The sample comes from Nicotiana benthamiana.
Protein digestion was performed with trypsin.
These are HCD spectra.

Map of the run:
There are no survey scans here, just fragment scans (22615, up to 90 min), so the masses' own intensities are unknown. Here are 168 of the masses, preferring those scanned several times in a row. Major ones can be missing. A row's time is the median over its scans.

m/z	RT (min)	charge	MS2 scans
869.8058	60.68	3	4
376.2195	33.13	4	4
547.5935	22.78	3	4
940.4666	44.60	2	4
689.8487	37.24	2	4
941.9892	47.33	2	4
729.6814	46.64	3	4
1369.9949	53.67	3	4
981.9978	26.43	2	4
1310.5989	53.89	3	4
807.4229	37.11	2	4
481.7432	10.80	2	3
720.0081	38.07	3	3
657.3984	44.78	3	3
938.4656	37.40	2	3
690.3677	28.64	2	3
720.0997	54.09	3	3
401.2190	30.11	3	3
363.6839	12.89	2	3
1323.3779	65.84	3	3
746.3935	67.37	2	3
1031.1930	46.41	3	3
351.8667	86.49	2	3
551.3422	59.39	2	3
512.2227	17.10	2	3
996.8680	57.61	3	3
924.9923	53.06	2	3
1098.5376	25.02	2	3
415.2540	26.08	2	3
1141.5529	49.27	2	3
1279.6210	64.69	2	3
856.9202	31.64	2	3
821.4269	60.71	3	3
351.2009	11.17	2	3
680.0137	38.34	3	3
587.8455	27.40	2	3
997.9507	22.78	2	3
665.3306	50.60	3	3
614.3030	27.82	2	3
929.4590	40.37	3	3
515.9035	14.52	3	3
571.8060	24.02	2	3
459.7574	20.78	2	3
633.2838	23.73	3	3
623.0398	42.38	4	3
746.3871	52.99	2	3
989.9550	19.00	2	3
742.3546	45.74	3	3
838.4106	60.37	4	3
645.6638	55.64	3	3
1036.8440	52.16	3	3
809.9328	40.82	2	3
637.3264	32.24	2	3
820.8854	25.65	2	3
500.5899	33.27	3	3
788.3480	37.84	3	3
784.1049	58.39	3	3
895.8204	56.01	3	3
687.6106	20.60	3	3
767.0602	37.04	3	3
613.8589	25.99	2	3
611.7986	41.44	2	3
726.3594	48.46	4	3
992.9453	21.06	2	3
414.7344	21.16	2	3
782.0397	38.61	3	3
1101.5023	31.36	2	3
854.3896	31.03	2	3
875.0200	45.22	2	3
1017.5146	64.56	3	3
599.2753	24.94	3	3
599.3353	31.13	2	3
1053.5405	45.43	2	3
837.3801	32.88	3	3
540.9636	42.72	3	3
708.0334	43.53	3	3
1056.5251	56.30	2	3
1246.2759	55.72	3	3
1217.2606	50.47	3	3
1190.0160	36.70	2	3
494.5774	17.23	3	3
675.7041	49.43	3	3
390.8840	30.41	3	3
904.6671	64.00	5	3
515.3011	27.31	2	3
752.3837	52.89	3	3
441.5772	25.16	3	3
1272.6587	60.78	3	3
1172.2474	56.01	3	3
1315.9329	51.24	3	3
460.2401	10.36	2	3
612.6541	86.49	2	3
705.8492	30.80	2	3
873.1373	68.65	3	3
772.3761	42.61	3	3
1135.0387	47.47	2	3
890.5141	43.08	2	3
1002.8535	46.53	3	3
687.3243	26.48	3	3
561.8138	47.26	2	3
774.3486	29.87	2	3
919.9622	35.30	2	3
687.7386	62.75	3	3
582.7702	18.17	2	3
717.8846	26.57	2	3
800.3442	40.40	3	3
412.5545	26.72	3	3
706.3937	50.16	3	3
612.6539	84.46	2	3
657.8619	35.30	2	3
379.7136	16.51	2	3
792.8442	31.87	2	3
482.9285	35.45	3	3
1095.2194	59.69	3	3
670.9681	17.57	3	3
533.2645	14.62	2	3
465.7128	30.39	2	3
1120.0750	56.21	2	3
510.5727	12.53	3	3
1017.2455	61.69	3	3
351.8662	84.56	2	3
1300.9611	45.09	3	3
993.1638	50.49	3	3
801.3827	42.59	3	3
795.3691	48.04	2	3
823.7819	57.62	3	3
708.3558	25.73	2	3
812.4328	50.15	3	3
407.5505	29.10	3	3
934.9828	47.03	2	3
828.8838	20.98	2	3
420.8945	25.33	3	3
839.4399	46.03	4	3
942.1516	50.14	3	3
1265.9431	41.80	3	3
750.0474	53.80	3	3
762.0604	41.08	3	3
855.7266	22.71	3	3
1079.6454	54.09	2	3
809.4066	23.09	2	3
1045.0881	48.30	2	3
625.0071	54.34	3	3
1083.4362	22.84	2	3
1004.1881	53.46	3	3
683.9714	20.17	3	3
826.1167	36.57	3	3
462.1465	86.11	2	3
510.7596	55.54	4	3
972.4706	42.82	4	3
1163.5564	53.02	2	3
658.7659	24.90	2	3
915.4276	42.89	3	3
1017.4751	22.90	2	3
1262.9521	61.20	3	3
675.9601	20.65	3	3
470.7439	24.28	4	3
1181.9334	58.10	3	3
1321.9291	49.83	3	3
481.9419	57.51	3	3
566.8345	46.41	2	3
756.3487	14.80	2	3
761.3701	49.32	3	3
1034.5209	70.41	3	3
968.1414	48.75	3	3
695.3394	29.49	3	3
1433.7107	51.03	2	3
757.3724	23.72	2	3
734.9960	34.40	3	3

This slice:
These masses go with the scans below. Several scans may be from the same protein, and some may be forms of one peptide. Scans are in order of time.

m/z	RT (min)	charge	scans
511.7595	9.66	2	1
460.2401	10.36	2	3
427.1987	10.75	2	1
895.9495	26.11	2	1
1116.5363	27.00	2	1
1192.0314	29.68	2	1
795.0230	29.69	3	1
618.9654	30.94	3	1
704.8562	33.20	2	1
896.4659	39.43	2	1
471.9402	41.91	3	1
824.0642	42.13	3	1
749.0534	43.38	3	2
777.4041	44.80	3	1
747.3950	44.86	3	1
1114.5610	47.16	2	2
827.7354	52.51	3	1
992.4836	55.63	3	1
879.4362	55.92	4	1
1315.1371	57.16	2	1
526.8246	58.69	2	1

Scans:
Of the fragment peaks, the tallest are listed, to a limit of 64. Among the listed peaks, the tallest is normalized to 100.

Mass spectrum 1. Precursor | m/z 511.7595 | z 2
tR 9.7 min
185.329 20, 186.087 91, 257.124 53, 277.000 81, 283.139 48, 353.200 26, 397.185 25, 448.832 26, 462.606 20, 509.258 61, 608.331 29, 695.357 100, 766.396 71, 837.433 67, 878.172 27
Interpreted peaks: 509.258 -> y5, 608.331 -> y6 +V, 695.357 -> y7 +S, 766.396 -> y8 +A, 837.433 -> y9 +A, 186.087 -> b2 +AN, 257.124 -> b3 +A, 397.185 -> b5-H2O
Sequence: ANAASVSTSSK
Confidence in the match: 99%
Protein: Uncharacterized protein LOC104210274 (LOC104210274, A0A1U7V5C6, Nicotiana sylvestris)

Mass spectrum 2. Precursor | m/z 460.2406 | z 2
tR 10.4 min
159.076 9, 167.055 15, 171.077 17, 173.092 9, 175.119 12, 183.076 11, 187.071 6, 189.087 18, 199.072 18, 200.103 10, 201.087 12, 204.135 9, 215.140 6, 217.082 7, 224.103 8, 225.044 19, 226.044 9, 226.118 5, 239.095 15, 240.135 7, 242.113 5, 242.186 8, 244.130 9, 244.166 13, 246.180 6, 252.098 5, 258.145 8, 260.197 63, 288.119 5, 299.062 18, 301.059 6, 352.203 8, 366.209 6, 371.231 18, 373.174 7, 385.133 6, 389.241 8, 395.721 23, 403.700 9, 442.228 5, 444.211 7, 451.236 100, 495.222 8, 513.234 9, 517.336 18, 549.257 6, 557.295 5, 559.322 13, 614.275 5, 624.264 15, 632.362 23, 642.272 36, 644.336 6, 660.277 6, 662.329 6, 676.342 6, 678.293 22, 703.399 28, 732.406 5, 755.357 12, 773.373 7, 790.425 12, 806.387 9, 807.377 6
Interpreted peaks: 549.257 -> y5, 662.329 -> y6 +L, 790.425 -> y7 +K, 395.721 -> y7²⁺, 258.145 -> b2 +EK, 371.231 -> b3 +L, 557.295 -> b5 +GE, 644.336 -> b6 +S, 773.373 -> b7 +E, 240.135 -> b2-H2O, 755.357 -> b7-H2O, 451.236 -> parent-H2O²⁺
Sequence: EKLGESEK
Confidence in the match: 80%
Protein: Stress-response A/B barrel domain-containing protein UP3-like (LOC107803301, A0A1S4B0K2, Nicotiana tabacum), if the peptide is right

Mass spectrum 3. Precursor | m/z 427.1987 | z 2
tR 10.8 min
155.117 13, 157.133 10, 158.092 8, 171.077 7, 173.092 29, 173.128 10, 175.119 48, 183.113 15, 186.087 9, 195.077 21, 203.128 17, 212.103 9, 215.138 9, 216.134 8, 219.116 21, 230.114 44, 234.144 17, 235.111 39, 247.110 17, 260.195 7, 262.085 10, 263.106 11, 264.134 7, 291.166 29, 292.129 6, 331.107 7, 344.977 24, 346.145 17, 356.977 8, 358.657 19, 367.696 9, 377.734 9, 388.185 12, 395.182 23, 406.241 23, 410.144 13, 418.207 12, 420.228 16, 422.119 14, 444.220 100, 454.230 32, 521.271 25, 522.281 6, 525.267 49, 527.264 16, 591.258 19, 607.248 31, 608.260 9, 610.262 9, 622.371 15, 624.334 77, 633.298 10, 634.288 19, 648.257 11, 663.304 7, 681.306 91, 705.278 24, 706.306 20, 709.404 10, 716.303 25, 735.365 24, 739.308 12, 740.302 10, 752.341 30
Interpreted peaks: 260.195 -> y2 +LK, 420.228 -> y3 +C[Carbamidomethyl], 521.271 -> y4 +T, 681.306 -> y5 +C[Carbamidomethyl], 752.341 -> y6 +A, 173.092 -> b2 +TA, 663.304 -> y5-H2O
Sequence: TAC[Carbamidomethyl]TC[Carbamidomethyl]LK
Confidence in the match: 99%
Protein: Non-specific lipid-transfer protein (LOC104216445, A0A1U7VQZ7, Nicotiana sylvestris)
Further peaks fit a co-eluting peptide: TQVAYGSK, charge 2, m/z 427.22; its peaks: 230.114 -> b2, 234.144 -> y2, 291.166 -> y3, 454.230 -> y4, 525.267 -> y5, 624.334 -> y6

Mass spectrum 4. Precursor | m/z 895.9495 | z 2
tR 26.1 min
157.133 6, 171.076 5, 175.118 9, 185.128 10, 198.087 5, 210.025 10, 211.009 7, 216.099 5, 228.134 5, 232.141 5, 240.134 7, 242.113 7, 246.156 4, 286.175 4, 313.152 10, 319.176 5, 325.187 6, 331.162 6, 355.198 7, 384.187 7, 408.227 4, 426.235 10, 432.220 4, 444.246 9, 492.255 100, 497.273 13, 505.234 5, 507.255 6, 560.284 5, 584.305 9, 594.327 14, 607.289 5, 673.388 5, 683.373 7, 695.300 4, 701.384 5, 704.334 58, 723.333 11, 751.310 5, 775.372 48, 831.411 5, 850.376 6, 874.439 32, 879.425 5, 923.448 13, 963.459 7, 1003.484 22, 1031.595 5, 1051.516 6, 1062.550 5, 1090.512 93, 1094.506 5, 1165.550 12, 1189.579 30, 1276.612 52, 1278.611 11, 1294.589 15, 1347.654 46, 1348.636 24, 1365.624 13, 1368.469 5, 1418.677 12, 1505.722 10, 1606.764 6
Interpreted peaks: 175.118 -> y1 +R, 232.141 -> y2 +G, 492.255 -> y4 +PY, 607.289 -> y5 +D, 704.334 -> y6 +P, 775.372 -> y7 +A, 874.439 -> y8 +V, 1003.484 -> y9 +E, 1090.512 -> y10 +S, 1189.579 -> y11 +V, 1276.612 -> y12 +S, 1347.654 -> y13 +A, 1606.764 -> y16 +AST, 185.128 -> b2 +LA, 444.246 -> b5 +AST, 701.384 -> b8 +ASV, 325.187 -> b4-H2O, 426.235 -> b5-H2O, 497.273 -> b6-H2O, 584.305 -> b7-H2O, 683.373 -> b8-H2O, 157.133 -> a2, 673.388 -> a8, 331.162 -> int AAST
Sequence: LAASTASVSEVAPDPYGR
Confidence in the match: 60%
Close rivals: LAASATSVSEVAPDPYGR (confidence 15%)
The order of two neighbouring residues is in doubt.

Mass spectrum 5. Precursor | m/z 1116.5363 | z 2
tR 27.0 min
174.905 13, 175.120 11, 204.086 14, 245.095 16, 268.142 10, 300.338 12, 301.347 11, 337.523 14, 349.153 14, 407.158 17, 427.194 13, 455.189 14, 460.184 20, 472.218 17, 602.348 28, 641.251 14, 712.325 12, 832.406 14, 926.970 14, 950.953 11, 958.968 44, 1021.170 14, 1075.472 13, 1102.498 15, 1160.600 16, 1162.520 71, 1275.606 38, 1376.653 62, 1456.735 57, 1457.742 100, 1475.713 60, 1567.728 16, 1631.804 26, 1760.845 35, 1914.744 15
Interpreted peaks: 602.348 -> y6, 832.406 -> y8 +DD, 1075.472 -> y10 +QD, 1162.520 -> y11 +S, 1275.606 -> y12 +L, 1376.653 -> y13 +T, 1475.713 -> y14 +V, 1631.804 -> y16 +GV, 1760.845 -> y17 +E, 472.218 -> b5, 455.189 -> b5-NH3, 641.251 -> b7-NH3
Sequence: GNSNVEGVVTLSQDDDGPTTVK
Confidence in the match: 90%
Protein: Superoxide dismutase [Cu-Zn], chloroplastic (LOC104226043, A0A1U7WC48, Nicotiana sylvestris)

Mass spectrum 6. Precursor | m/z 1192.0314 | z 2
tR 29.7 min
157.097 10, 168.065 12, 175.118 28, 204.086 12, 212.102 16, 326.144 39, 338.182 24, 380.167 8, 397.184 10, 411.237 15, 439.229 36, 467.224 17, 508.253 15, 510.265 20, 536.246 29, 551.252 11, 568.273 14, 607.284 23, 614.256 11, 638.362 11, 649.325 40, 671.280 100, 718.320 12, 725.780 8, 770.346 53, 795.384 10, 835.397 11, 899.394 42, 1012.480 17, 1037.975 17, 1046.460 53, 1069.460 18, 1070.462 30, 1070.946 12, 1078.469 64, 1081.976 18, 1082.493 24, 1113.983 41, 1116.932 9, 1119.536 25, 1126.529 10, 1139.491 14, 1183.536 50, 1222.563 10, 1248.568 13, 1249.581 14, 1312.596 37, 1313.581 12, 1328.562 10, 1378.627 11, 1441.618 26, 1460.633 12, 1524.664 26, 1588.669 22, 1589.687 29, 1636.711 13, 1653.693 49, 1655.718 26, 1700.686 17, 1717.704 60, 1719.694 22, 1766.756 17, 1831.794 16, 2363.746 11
Interpreted peaks: 175.118 -> y1 +R, 338.182 -> y2 +Y, 467.224 -> y3 +E, 614.256 -> y4 +M[Oxidation], 671.280 -> y5 +G, 770.346 -> y6 +V, 899.394 -> y7 +E, 1012.480 -> y8 +L, 1126.529 -> y9 +N, 1183.536 -> y10 +G, 1312.596 -> y11 +E, 1441.618 -> y12 +E, 1588.669 -> y13 +M[Oxidation], 1717.704 -> y14 +E, 1078.469 -> y18²⁺, 1113.983 -> y19²⁺ +A, 157.097 -> b2 +GV, 439.229 -> b5 +APN, 795.384 -> b8 +NIE, 607.284 -> y5-CH4SO, 835.397 -> y7-CH4SO, 1119.536 -> y10-CH4SO, 1524.664 -> y13-CH4SO, 1700.686 -> y14-NH3, 1046.460 -> y18-CH4SO²⁺, 1069.460 -> y18-H2O²⁺, 536.246 -> b6-NH3, 649.325 -> b7-NH3, 411.237 -> a5, 212.102 -> int PN, 326.144 -> int PNN, 397.184 -> int APNN, 568.273 -> int PNNIE
Sequence: GVAPNNIEM[Oxidation]EEGNLEVGM[Oxidation]EYR
Confidence in the match: 99%
Protein: Vacuolar proton pump subunit B (LOC107805728, A0A1S4B8V7, Nicotiana tabacum)

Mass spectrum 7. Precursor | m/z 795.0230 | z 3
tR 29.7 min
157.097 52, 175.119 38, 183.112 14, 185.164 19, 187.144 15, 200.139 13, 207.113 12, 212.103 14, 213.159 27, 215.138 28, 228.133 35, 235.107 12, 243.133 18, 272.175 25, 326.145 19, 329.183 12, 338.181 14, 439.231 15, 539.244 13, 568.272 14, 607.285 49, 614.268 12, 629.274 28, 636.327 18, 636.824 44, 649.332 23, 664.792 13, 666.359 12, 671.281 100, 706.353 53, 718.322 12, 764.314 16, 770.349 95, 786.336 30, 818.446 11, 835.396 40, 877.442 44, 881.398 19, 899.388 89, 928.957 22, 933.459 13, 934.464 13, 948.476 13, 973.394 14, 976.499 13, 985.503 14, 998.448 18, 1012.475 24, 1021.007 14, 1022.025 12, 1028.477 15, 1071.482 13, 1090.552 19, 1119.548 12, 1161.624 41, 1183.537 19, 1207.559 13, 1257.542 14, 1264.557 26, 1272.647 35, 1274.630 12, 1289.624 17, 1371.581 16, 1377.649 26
Same neutral mass as scan 6, in a different charge state and at about the same time. Shared peaks include that scan's y1, y2, y4, y5, y6, y7, y8 and y10.
Interpreted peaks: 175.119 -> y1 +R, 338.181 -> y2 +Y, 614.268 -> y4 +M[Oxidation]E, 671.281 -> y5 +G, 770.349 -> y6 +V, 899.388 -> y7 +E, 1012.475 -> y8 +L, 1183.537 -> y10 +GN, 157.097 -> b2 +GV, 228.133 -> b3 +A, 439.231 -> b5 +PN, 666.359 -> b7 +NI, 1071.482 -> b10 +EM[Oxidation]E, 1257.542 -> b12 +EG, 1371.581 -> b13 +N, 607.285 -> y5-CH4SO, 706.353 -> y6-CH4SO, 835.396 -> y7-CH4SO, 948.476 -> y8-CH4SO, 1119.548 -> y10-CH4SO, 649.332 -> b7-NH3, 200.139 -> a3, 212.103 -> int PN, 215.138 -> int IE-CO, 243.133 -> int IE, 326.145 -> int PNN, 568.272 -> int PNNIE
Sequence: GVAPNNIEM[Oxidation]EEGNLEVGM[Oxidation]EYR
Confidence in the match: 99%
Protein: Vacuolar proton pump subunit B (LOC107805728, A0A1S4B8V7, Nicotiana tabacum)

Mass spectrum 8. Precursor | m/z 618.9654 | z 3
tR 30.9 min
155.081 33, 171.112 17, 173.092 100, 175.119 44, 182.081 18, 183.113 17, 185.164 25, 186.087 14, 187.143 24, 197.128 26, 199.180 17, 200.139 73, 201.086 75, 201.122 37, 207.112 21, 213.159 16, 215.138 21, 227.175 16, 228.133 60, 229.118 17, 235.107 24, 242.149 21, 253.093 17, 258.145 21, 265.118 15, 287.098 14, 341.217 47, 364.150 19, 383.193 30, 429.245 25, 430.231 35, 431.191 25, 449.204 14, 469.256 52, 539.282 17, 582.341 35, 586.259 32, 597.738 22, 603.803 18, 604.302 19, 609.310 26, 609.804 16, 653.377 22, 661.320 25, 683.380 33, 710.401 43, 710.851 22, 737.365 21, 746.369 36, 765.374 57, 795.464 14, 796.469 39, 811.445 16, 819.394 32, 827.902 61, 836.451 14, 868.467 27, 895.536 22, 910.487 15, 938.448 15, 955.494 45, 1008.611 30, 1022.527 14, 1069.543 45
Interpreted peaks: 175.119 -> y1 +R, 469.256 -> y3 +FF, 582.341 -> y4 +I, 653.377 -> y5 +A, 710.401 -> y6 +G, 811.445 -> y7 +T, 868.467 -> y8 +G, 955.494 -> y9 +S, 1069.543 -> y10 +N, 603.803 -> y11²⁺ +H, 661.320 -> y12²⁺ +D, 710.851 -> y13²⁺ +V, 746.369 -> y14²⁺ +A, 827.902 -> y15²⁺ +Y, 201.086 -> b2 +AE, 364.150 -> b3 +Y, 737.365 -> y14-H2O²⁺, 819.394 -> y15-NH3²⁺, 173.092 -> a2, 242.149 -> int GAI, 449.204 -> int YAVD, 604.302 -> y11²⁺ 13C
Sequence: AEYAVDHNSGTGAIFFR
Confidence in the match: 99%
Protein: Protein TOC75-3, chloroplastic-like (LOC107815100, A0A1S4C5E5, Nicotiana tabacum)

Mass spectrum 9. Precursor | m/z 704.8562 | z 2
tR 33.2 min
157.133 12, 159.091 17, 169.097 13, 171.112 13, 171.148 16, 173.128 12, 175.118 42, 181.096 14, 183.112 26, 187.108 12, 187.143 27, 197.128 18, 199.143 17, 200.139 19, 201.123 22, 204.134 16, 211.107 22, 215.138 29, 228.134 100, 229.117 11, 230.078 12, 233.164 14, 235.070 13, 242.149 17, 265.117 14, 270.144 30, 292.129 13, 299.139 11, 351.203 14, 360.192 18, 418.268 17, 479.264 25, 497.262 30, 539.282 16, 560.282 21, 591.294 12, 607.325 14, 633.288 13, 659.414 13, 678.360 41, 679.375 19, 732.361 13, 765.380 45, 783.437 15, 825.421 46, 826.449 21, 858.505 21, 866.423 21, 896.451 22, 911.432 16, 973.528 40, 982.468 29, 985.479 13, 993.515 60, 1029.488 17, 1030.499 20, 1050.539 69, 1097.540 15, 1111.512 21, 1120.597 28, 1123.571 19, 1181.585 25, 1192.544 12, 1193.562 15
Interpreted peaks: 204.134 -> y2 +GK, 351.203 -> y3 +F, 479.264 -> y5 +GA, 607.325 -> y6 +Q, 678.360 -> y7 +A, 825.421 -> y8 +F, 896.451 -> y9 +A, 993.515 -> y10 +P, 497.262 -> y10²⁺, 1050.539 -> y11 +G, 1181.585 -> y12 +M, 591.294 -> y12²⁺, 228.134 -> b2 +LN, 187.108 -> y2-NH3, 211.107 -> b2-NH3, 200.139 -> a2
Sequence: LNMGPAFAQGAFGK
Confidence in the match: 99%
Protein: non-specific serine/threonine protein kinase (LOC104245143, A0A1U7Y7C5, Nicotiana sylvestris)

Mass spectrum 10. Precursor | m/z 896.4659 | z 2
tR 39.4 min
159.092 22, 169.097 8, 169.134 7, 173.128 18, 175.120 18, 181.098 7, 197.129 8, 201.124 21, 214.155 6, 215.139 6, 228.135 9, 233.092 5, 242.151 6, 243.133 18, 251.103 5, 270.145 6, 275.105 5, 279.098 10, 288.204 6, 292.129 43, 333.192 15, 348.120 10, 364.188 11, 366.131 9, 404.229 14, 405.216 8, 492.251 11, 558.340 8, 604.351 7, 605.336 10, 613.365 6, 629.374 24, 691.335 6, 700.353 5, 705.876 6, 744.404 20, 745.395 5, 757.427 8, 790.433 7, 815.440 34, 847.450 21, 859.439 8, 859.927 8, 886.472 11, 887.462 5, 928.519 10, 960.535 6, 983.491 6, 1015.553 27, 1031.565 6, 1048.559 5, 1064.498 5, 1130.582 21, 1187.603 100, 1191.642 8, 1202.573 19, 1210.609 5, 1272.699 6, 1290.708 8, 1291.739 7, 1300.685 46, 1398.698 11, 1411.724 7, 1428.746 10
Interpreted peaks: 175.120 -> y1 +R, 288.204 -> y2 +I, 558.340 -> y5 +GNV, 629.374 -> y6 +A, 744.404 -> y7 +D, 815.440 -> y8 +A, 928.519 -> y9 +L, 1015.553 -> y10 +S, 1130.582 -> y11 +D, 1187.603 -> y12 +G, 1300.685 -> y13 +L, 1428.746 -> y14 +Q, 201.124 -> b2 +SL, 364.188 -> b3 +Y, 492.251 -> b4 +Q, 605.336 -> b5 +L, 1411.724 -> y14-NH3, 705.876 -> y14-H2O²⁺, 173.128 -> a2, 887.462 -> parent-H2O²⁺, 214.155 -> int QL-CO, 242.151 -> int QL, 292.129 -> int YQ, 405.216 -> int LYQ
Sequence: SLYQLGDSLADAGNVIR
Confidence in the match: 99%
Protein: Acetylajmalan esterase-like (LOC104225156, A0A1U7W9B7, Nicotiana sylvestris)

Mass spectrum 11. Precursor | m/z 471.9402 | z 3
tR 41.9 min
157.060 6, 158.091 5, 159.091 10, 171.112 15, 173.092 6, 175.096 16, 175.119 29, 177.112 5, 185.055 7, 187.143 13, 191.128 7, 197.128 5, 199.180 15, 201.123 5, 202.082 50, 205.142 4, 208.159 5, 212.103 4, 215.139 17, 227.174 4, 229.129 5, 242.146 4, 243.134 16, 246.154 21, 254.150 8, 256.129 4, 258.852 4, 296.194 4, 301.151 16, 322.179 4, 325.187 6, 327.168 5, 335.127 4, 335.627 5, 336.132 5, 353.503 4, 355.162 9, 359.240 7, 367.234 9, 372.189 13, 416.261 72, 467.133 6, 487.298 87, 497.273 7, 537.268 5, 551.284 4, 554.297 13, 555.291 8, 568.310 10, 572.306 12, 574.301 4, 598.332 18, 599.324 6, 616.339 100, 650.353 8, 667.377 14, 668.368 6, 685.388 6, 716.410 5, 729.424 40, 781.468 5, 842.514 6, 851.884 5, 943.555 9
Interpreted peaks: 175.119 -> y1 +R, 246.154 -> y2 +A, 359.240 -> y3 +L, 416.261 -> y4 +G, 487.298 -> y5 +A, 616.339 -> y6 +E, 729.424 -> y7 +L, 842.514 -> y8 +L, 943.555 -> y9 +T, 202.082 -> b2 +SN, 301.151 -> b3 +V, 372.189 -> b4 +A, 572.306 -> b6 +VT, 685.388 -> b7 +L, 158.091 -> y1-NH3, 229.129 -> y2-NH3, 598.332 -> y6-H2O, 185.055 -> b2-NH3, 355.162 -> b4-NH3, 554.297 -> b6-H2O, 667.377 -> b7-H2O, 668.368 -> b7-NH3, 171.112 -> int VA, 187.143 -> int TL-CO, 197.128 -> int TL-H2O, 199.180 -> int LL-CO, 201.123 -> int VT, 215.139 -> int TL, 227.174 -> int LL, 243.134 -> int LE
Sequence: SNVAVTLLEAGLAR
Confidence in the match: 99%
Protein: Ribonuclease (LOC104225617, A0A1U7WAW0, Nicotiana sylvestris)

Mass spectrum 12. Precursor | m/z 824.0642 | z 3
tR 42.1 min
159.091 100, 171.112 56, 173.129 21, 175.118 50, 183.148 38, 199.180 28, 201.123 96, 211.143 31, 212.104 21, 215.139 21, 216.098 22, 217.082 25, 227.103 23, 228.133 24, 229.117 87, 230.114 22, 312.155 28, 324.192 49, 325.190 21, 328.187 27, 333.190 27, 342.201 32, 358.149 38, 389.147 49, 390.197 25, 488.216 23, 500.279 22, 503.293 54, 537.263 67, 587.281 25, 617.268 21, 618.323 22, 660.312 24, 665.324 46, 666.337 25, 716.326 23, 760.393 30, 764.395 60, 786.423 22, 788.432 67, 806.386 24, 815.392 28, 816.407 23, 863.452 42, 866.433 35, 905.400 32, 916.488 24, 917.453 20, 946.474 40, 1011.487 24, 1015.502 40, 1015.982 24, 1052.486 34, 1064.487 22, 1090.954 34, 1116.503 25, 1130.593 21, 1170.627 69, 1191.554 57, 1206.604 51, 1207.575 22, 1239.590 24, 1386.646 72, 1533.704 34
Interpreted peaks: 390.197 -> y3 +QDK, 537.263 -> y4 +F, 665.324 -> y5 +Q, 764.395 -> y6 +V, 863.452 -> y7 +V, 1239.590 -> y10 +TQM[Oxidation], 229.117 -> b2 +EV, 328.187 -> b3 +V, 488.216 -> b4 +C[Carbamidomethyl], 617.268 -> b5 +E, 716.326 -> b6 +V, 815.392 -> b7 +V, 1116.503 -> b10 +EGD, 917.453 -> y16-H2O²⁺, 201.123 -> a2, 389.147 -> int VC[Carbamidomethyl]E
Sequence: EVVC[Carbamidomethyl]EVVEGDITQM[Oxidation]VVQFQDK with an M+2 precursor
Confidence in the match: 98%
Protein: Protein TOC75-3, chloroplastic-like (LOC107815100, A0A1S4C5E5, Nicotiana tabacum)

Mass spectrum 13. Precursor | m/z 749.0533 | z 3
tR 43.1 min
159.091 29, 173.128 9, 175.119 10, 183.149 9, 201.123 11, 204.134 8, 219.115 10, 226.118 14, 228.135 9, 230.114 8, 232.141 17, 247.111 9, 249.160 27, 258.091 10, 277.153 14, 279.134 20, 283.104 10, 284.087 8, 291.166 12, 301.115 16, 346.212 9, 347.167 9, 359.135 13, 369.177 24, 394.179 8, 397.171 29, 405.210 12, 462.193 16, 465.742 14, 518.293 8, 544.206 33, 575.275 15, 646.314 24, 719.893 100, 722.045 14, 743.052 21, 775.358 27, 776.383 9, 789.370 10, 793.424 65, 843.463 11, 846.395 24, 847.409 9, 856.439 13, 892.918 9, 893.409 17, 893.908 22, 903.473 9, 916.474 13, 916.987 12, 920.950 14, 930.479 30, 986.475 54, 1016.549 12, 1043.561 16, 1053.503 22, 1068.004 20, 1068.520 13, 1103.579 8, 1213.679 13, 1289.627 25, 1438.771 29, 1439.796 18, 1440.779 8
Interpreted peaks: 204.134 -> y2 +GK, 291.166 -> y3 +S, 405.210 -> y4 +N, 518.293 -> y5 +I, 793.424 -> y7 +FQ, 930.479 -> y8 +H, 465.742 -> y8²⁺, 1043.561 -> y9 +L, 1213.679 -> y11 +GL, 1438.771 -> y13 +PQ, 719.893 -> y13²⁺, 916.474 -> y16²⁺ +M[Oxidation]VF, 301.115 -> b3 +QGD, 776.383 -> y7-NH3, 283.104 -> b3-H2O, 284.087 -> b3-NH3, 397.171 -> b4-NH3, 544.206 -> b5-NH3, 789.370 -> b7-H2O, 743.052 -> parent-H2O³⁺, 219.115 -> int M[Oxidation]V-CO, 226.118 -> int PQ, 228.135 -> int IN, 247.111 -> int M[Oxidation]V, 394.179 -> int M[Oxidation]VF
Sequence: QGDIM[Oxidation]VFPQGLLHFQINSGK
Confidence in the match: 99%
Protein: Germin-like protein (LOC104233238, A0A1U7WYB1, Nicotiana sylvestris)

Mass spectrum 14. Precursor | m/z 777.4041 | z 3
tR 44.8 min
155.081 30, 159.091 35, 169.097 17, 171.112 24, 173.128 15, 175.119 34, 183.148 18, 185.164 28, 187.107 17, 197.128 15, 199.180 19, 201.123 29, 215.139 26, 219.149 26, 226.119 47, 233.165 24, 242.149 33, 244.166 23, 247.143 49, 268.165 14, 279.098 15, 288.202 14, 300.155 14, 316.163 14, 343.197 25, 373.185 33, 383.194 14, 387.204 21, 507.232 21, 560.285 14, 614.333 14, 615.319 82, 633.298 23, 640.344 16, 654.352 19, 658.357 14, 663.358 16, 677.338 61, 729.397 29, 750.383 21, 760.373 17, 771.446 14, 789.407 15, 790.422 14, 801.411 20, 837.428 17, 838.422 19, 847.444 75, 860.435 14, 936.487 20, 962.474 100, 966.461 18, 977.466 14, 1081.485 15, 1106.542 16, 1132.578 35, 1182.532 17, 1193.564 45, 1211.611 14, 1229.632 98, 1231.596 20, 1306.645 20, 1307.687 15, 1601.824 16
Interpreted peaks: 175.119 -> y1 +R, 962.474 -> y9, 1132.578 -> y11 +GL, 1229.632 -> y12 +P, 615.319 -> y12²⁺, 1601.824 -> y15 +PQF, 801.411 -> y15²⁺, 242.149 -> b3 +AAV, 343.197 -> b4 +T, 658.357 -> b7 +PAF, 729.397 -> b8 +A, 387.204 -> y7-H2O²⁺, 1211.611 -> y12-H2O, 640.344 -> b7-H2O, 936.487 -> b10-H2O, 268.165 -> int PGL, 316.163 -> int PAF, 373.185 -> int PQF
Sequence: AAVTPAFAPQFPGLNGLGIS[Formyl]M[Oxidation]AR
Confidence in the match: 35%
Protein: Germin-like protein (LOC104233238, A0A1U7WYB1, Nicotiana sylvestris), if the peptide is right

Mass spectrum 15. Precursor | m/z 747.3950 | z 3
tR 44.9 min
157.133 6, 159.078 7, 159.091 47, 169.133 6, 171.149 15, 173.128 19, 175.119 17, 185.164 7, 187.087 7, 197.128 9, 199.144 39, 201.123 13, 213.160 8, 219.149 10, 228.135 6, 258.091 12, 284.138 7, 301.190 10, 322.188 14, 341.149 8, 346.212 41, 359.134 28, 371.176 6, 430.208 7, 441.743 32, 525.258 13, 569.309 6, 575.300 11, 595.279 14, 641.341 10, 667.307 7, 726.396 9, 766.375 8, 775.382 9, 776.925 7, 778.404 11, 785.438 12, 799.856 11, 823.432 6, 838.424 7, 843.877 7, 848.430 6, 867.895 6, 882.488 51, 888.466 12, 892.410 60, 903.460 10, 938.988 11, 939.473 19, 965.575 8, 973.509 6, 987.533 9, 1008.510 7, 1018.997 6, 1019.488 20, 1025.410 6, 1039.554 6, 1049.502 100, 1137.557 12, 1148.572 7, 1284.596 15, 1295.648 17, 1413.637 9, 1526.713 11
Interpreted peaks: 175.119 -> y1 +R, 575.300 -> y4 +WVD, 785.438 -> y6 +PI, 882.488 -> y7 +P, 441.743 -> y7²⁺, 201.123 -> b2 +LS, 838.424 -> y16-H2O²⁺, 173.128 -> a2, 159.091 -> Imm-W
Sequence: LSPVFTGGPGVDEVPPIWVDR with an M+3 precursor
Confidence in the match: 85%
Protein: Protein TOC75-3, chloroplastic-like (LOC107815100, A0A1S4C5E5, Nicotiana tabacum)

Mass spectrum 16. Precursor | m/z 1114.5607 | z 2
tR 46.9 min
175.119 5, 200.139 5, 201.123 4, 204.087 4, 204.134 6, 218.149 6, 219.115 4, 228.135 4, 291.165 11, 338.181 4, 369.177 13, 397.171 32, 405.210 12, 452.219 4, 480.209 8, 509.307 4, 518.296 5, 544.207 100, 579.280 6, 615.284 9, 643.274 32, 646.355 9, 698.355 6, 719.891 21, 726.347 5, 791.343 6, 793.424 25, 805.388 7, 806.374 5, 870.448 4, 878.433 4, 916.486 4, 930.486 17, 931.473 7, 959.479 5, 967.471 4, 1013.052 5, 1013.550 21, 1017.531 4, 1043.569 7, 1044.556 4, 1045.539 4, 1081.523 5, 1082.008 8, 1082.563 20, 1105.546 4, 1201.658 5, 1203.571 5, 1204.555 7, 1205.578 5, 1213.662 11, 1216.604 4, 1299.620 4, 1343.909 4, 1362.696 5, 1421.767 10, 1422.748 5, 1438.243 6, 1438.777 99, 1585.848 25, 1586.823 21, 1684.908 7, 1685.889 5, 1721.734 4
Relative to scan 13, the neutral mass is about 17.03 Da lighter. Recurring here: scan 13's y5, y7, y8, y9, y11, y13, y13²⁺ and y16²⁺.
Interpreted peaks: 204.134 -> y2 +GK, 291.165 -> y3 +S, 405.210 -> y4 +N, 518.296 -> y5 +I, 646.355 -> y6 +Q, 793.424 -> y7 +F, 930.486 -> y8 +H, 1043.569 -> y9 +L, 1213.662 -> y11 +GL, 1438.777 -> y13 +PQ, 719.891 -> y13²⁺, 1585.848 -> y14 +F, 1684.908 -> y15 +V, 916.486 -> y16²⁺ +M[Oxidation], 397.171 -> b4, 544.207 -> b5 +M[Oxidation], 643.274 -> b6 +V, 1421.767 -> y13-NH3, 480.209 -> b5-CH4SO, 579.280 -> b6-CH4SO, 726.347 -> b7-CH4SO, 369.177 -> a4, 615.284 -> a6, 1082.563 -> parent-CH4SO²⁺, 1105.546 -> parent-H2O²⁺, 200.139 -> int IN-CO, 228.135 -> int IN, 509.307 -> int PQGLL
Sequence: [Gln->pyro-Glu]-QGDIM[Oxidation]VFPQGLLHFQINSGK
Confidence in the match: 99%
Protein: Germin-like protein (LOC104233238, A0A1U7WYB1, Nicotiana sylvestris)

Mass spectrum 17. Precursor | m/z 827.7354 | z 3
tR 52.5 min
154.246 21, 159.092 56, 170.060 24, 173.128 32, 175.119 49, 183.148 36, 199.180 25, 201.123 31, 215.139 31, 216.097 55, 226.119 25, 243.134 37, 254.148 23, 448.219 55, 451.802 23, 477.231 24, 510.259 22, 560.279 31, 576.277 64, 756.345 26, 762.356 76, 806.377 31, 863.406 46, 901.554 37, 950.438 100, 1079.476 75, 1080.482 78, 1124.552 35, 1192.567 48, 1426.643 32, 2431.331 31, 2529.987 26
Interpreted peaks: 175.119 -> y1 +R, 448.219 -> y4 +SAD, 576.277 -> y5 +Q, 762.356 -> y6 +W, 863.406 -> y7 +T, 950.438 -> y8 +S, 1079.476 -> y9 +E, 1192.567 -> y10 +L, 1426.643 -> y12 +SF, 216.097 -> b2 +TN, 1124.552 -> b12-H2O, 173.128 -> int TV-CO, 201.123 -> int TV, 215.139 -> int TI, 243.134 -> int LE, 159.092 -> Imm-W, 1080.482 -> y9 13C
Sequence: TNPDGTVGVTISFLESTWQSADR
Confidence in the match: 90%
Protein: Protein TOC75-3, chloroplastic-like (LOC107815100, A0A1S4C5E5, Nicotiana tabacum)

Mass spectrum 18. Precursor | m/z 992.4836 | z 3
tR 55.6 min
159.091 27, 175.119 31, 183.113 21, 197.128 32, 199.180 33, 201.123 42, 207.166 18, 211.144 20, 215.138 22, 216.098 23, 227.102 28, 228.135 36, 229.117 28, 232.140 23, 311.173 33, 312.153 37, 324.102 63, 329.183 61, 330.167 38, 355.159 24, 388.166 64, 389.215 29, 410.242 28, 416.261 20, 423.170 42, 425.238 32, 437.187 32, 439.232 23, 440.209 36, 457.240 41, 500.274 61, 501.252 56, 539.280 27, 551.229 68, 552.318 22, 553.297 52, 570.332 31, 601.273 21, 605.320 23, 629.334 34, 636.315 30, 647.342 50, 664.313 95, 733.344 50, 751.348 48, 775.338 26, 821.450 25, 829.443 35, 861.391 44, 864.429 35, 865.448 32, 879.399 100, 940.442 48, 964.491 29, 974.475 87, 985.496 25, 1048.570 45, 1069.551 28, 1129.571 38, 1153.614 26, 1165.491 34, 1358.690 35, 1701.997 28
Interpreted peaks: nothing assigned
Sequence: no reliable match

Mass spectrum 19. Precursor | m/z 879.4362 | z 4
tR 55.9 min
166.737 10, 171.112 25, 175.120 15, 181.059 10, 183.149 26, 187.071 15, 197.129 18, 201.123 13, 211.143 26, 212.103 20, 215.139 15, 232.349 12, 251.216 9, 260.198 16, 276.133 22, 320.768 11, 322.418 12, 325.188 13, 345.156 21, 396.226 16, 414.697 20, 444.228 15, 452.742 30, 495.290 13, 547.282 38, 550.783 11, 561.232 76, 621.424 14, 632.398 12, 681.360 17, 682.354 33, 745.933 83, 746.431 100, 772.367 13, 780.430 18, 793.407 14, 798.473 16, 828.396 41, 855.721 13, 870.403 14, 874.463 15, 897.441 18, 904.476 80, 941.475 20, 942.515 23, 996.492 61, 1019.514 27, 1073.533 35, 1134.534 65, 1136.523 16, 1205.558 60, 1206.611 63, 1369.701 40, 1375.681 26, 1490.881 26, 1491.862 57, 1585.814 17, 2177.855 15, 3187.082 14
Interpreted peaks: 260.198 -> y2 +LK, 904.476 -> y8, 452.742 -> y8²⁺, 1019.514 -> y9 +D, 1134.534 -> y10 +D, 1205.558 -> y11 +A, 1375.681 -> y13 +GL, 1585.814 -> y15 +PL, 793.407 -> y15²⁺, 1073.533 -> y21²⁺, 171.112 -> b2 +VA, 495.290 -> b6, 681.360 -> b8 +GE, 780.430 -> b9 +V, 996.492 -> b11 +TD, 1369.701 -> b14 +PLY, 444.228 -> y8-NH3²⁺, 212.103 -> int GGP, 325.188 -> int GGPL, 561.232 -> int PGGSFD
Sequence: VAGGPLGEVTDPLYPGGSFDPLGLADDPEAFAELK
Confidence in the match: 90%
Protein: Chlorophyll a-b binding protein 7, chloroplastic (CAB7, P27491, Nicotiana tabacum)

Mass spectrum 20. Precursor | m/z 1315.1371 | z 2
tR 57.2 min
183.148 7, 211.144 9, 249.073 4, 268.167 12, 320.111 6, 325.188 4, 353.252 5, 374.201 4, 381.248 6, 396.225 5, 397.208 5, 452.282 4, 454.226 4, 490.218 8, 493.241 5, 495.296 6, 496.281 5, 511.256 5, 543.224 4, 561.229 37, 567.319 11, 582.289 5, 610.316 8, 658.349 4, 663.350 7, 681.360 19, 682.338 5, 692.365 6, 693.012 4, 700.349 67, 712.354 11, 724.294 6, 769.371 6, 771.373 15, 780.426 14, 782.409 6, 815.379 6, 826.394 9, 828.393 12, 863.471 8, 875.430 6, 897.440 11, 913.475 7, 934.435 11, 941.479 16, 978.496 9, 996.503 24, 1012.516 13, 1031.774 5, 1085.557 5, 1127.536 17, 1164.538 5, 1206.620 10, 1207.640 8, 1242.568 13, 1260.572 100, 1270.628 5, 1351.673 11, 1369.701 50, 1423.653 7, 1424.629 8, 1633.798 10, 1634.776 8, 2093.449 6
Compared with scan 19, the neutral mass is about 885.46 Da lighter. The peaks in common include that scan's b6, b8, b9, b11 and b14. Moved by the same mass: that scan's y10 to 249.073 (y2 here), y11 to 320.111 (y3 here), y13 to 490.218 (y5 here), y15 to 700.349 (y7 here).
Interpreted peaks: 249.073 -> y2 +DD, 320.111 -> y3 +A, 490.218 -> y5 +GL, 700.349 -> y7 +PL, 815.379 -> y8 +D, 1260.572 -> y13, 1423.653 -> y14 +Y, 1633.798 -> y16 +PL, 495.296 -> b6, 681.360 -> b8 +GE, 780.426 -> b9 +V, 996.503 -> b11 +TD, 1206.620 -> b13 +PL, 1369.701 -> b14 +Y, 682.338 -> y7-H2O, 1242.568 -> y13-H2O, 663.350 -> b8-H2O, 863.471 -> b10-H2O, 978.496 -> b11-H2O, 1351.673 -> b14-H2O, 183.148 -> int PL-CO, 211.144 -> int PL, 268.167 -> int GPL, 325.188 -> int GGPL, 381.248 -> int PLGL, 397.208 -> int PLGE, 496.281 -> int PLGEV, 561.229 -> int PGGSFD, 567.319 -> int PLGLAD
Sequence: VAGGPLGEVTDPLYPGGSFDPLGLADD
Confidence in the match: 90%
Protein: Chlorophyll a-b binding protein 7, chloroplastic (CAB7, P27491, Nicotiana tabacum)

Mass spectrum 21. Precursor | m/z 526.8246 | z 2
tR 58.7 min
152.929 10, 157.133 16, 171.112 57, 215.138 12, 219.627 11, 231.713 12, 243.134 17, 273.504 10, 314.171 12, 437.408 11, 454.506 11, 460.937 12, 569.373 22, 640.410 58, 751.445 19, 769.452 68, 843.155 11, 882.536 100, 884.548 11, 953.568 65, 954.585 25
Interpreted peaks: nothing assigned
Sequence: not identified

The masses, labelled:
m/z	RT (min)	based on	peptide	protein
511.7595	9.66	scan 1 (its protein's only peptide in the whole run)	ANAASVSTSSK	Uncharacterized protein LOC104210274 (A0A1U7V5C6) (rests on one peptide)
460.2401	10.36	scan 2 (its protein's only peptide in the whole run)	EKLGESEK (uncertain)	Stress-response A/B barrel domain-containing protein UP3-like (A0A1S4B0K2), if the peptide is right (rests on one peptide)
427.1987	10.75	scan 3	TAC[Carbamidomethyl]TC[Carbamidomethyl]LK	Non-specific lipid-transfer protein (A0A1U7VQZ7)
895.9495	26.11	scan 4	LAASTASVSEVAPDPYGR (uncertain)	-
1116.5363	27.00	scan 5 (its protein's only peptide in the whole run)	GNSNVEGVVTLSQDDDGPTTVK	Superoxide dismutase [Cu-Zn], chloroplastic (A0A1U7WC48) (rests on one peptide)
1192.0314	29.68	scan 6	GVAPNNIEM[Oxidation]EEGNLEVGM[Oxidation]EYR	Vacuolar proton pump subunit B (A0A1S4B8V7)
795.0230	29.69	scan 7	GVAPNNIEM[Oxidation]EEGNLEVGM[Oxidation]EYR	Vacuolar proton pump subunit B (A0A1S4B8V7)
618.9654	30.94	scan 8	AEYAVDHNSGTGAIFFR	Protein TOC75-3, chloroplastic-like (A0A1S4C5E5)
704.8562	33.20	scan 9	LNMGPAFAQGAFGK	non-specific serine/threonine protein kinase (A0A1U7Y7C5)
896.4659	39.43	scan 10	SLYQLGDSLADAGNVIR	Acetylajmalan esterase-like (A0A1U7W9B7)
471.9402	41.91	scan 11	SNVAVTLLEAGLAR	Ribonuclease (A0A1U7WAW0)
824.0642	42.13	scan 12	EVVC[Carbamidomethyl]EVVEGDITQM[Oxidation]VVQFQDK with an M+2 precursor	Protein TOC75-3, chloroplastic-like (A0A1S4C5E5)
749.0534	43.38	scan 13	QGDIM[Oxidation]VFPQGLLHFQINSGK	Germin-like protein (A0A1U7WYB1)
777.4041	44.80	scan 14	AAVTPAFAPQFPGLNGLGIS[Formyl]M[Oxidation]AR (only a guess)	Germin-like protein (A0A1U7WYB1), if the peptide is right
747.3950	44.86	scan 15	LSPVFTGGPGVDEVPPIWVDR with an M+3 precursor	Protein TOC75-3, chloroplastic-like (A0A1S4C5E5)
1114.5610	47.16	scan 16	[Gln->pyro-Glu]-QGDIM[Oxidation]VFPQGLLHFQINSGK	Germin-like protein (A0A1U7WYB1)
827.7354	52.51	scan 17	TNPDGTVGVTISFLESTWQSADR	Protein TOC75-3, chloroplastic-like (A0A1S4C5E5)
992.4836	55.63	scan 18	unassigned	-
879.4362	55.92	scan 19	VAGGPLGEVTDPLYPGGSFDPLGLADDPEAFAELK	CAB7
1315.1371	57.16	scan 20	VAGGPLGEVTDPLYPGGSFDPLGLADD	CAB7
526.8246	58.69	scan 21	unassigned	-

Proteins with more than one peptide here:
- Scans 8, 12, 15 and 17: 4 peptides of Protein TOC75-3, chloroplastic-like (LOC107815100, A0A1S4C5E5, Nicotiana tabacum). These scans cover residues 226-248, 351-371, 537-557 and 792-808 of its 813 residues.
- Scans 19 and 20: 2 peptides of Chlorophyll a-b binding protein 7, chloroplastic (CAB7, P27491, Nicotiana tabacum). These scans cover residues 178-212 of its 267 residues.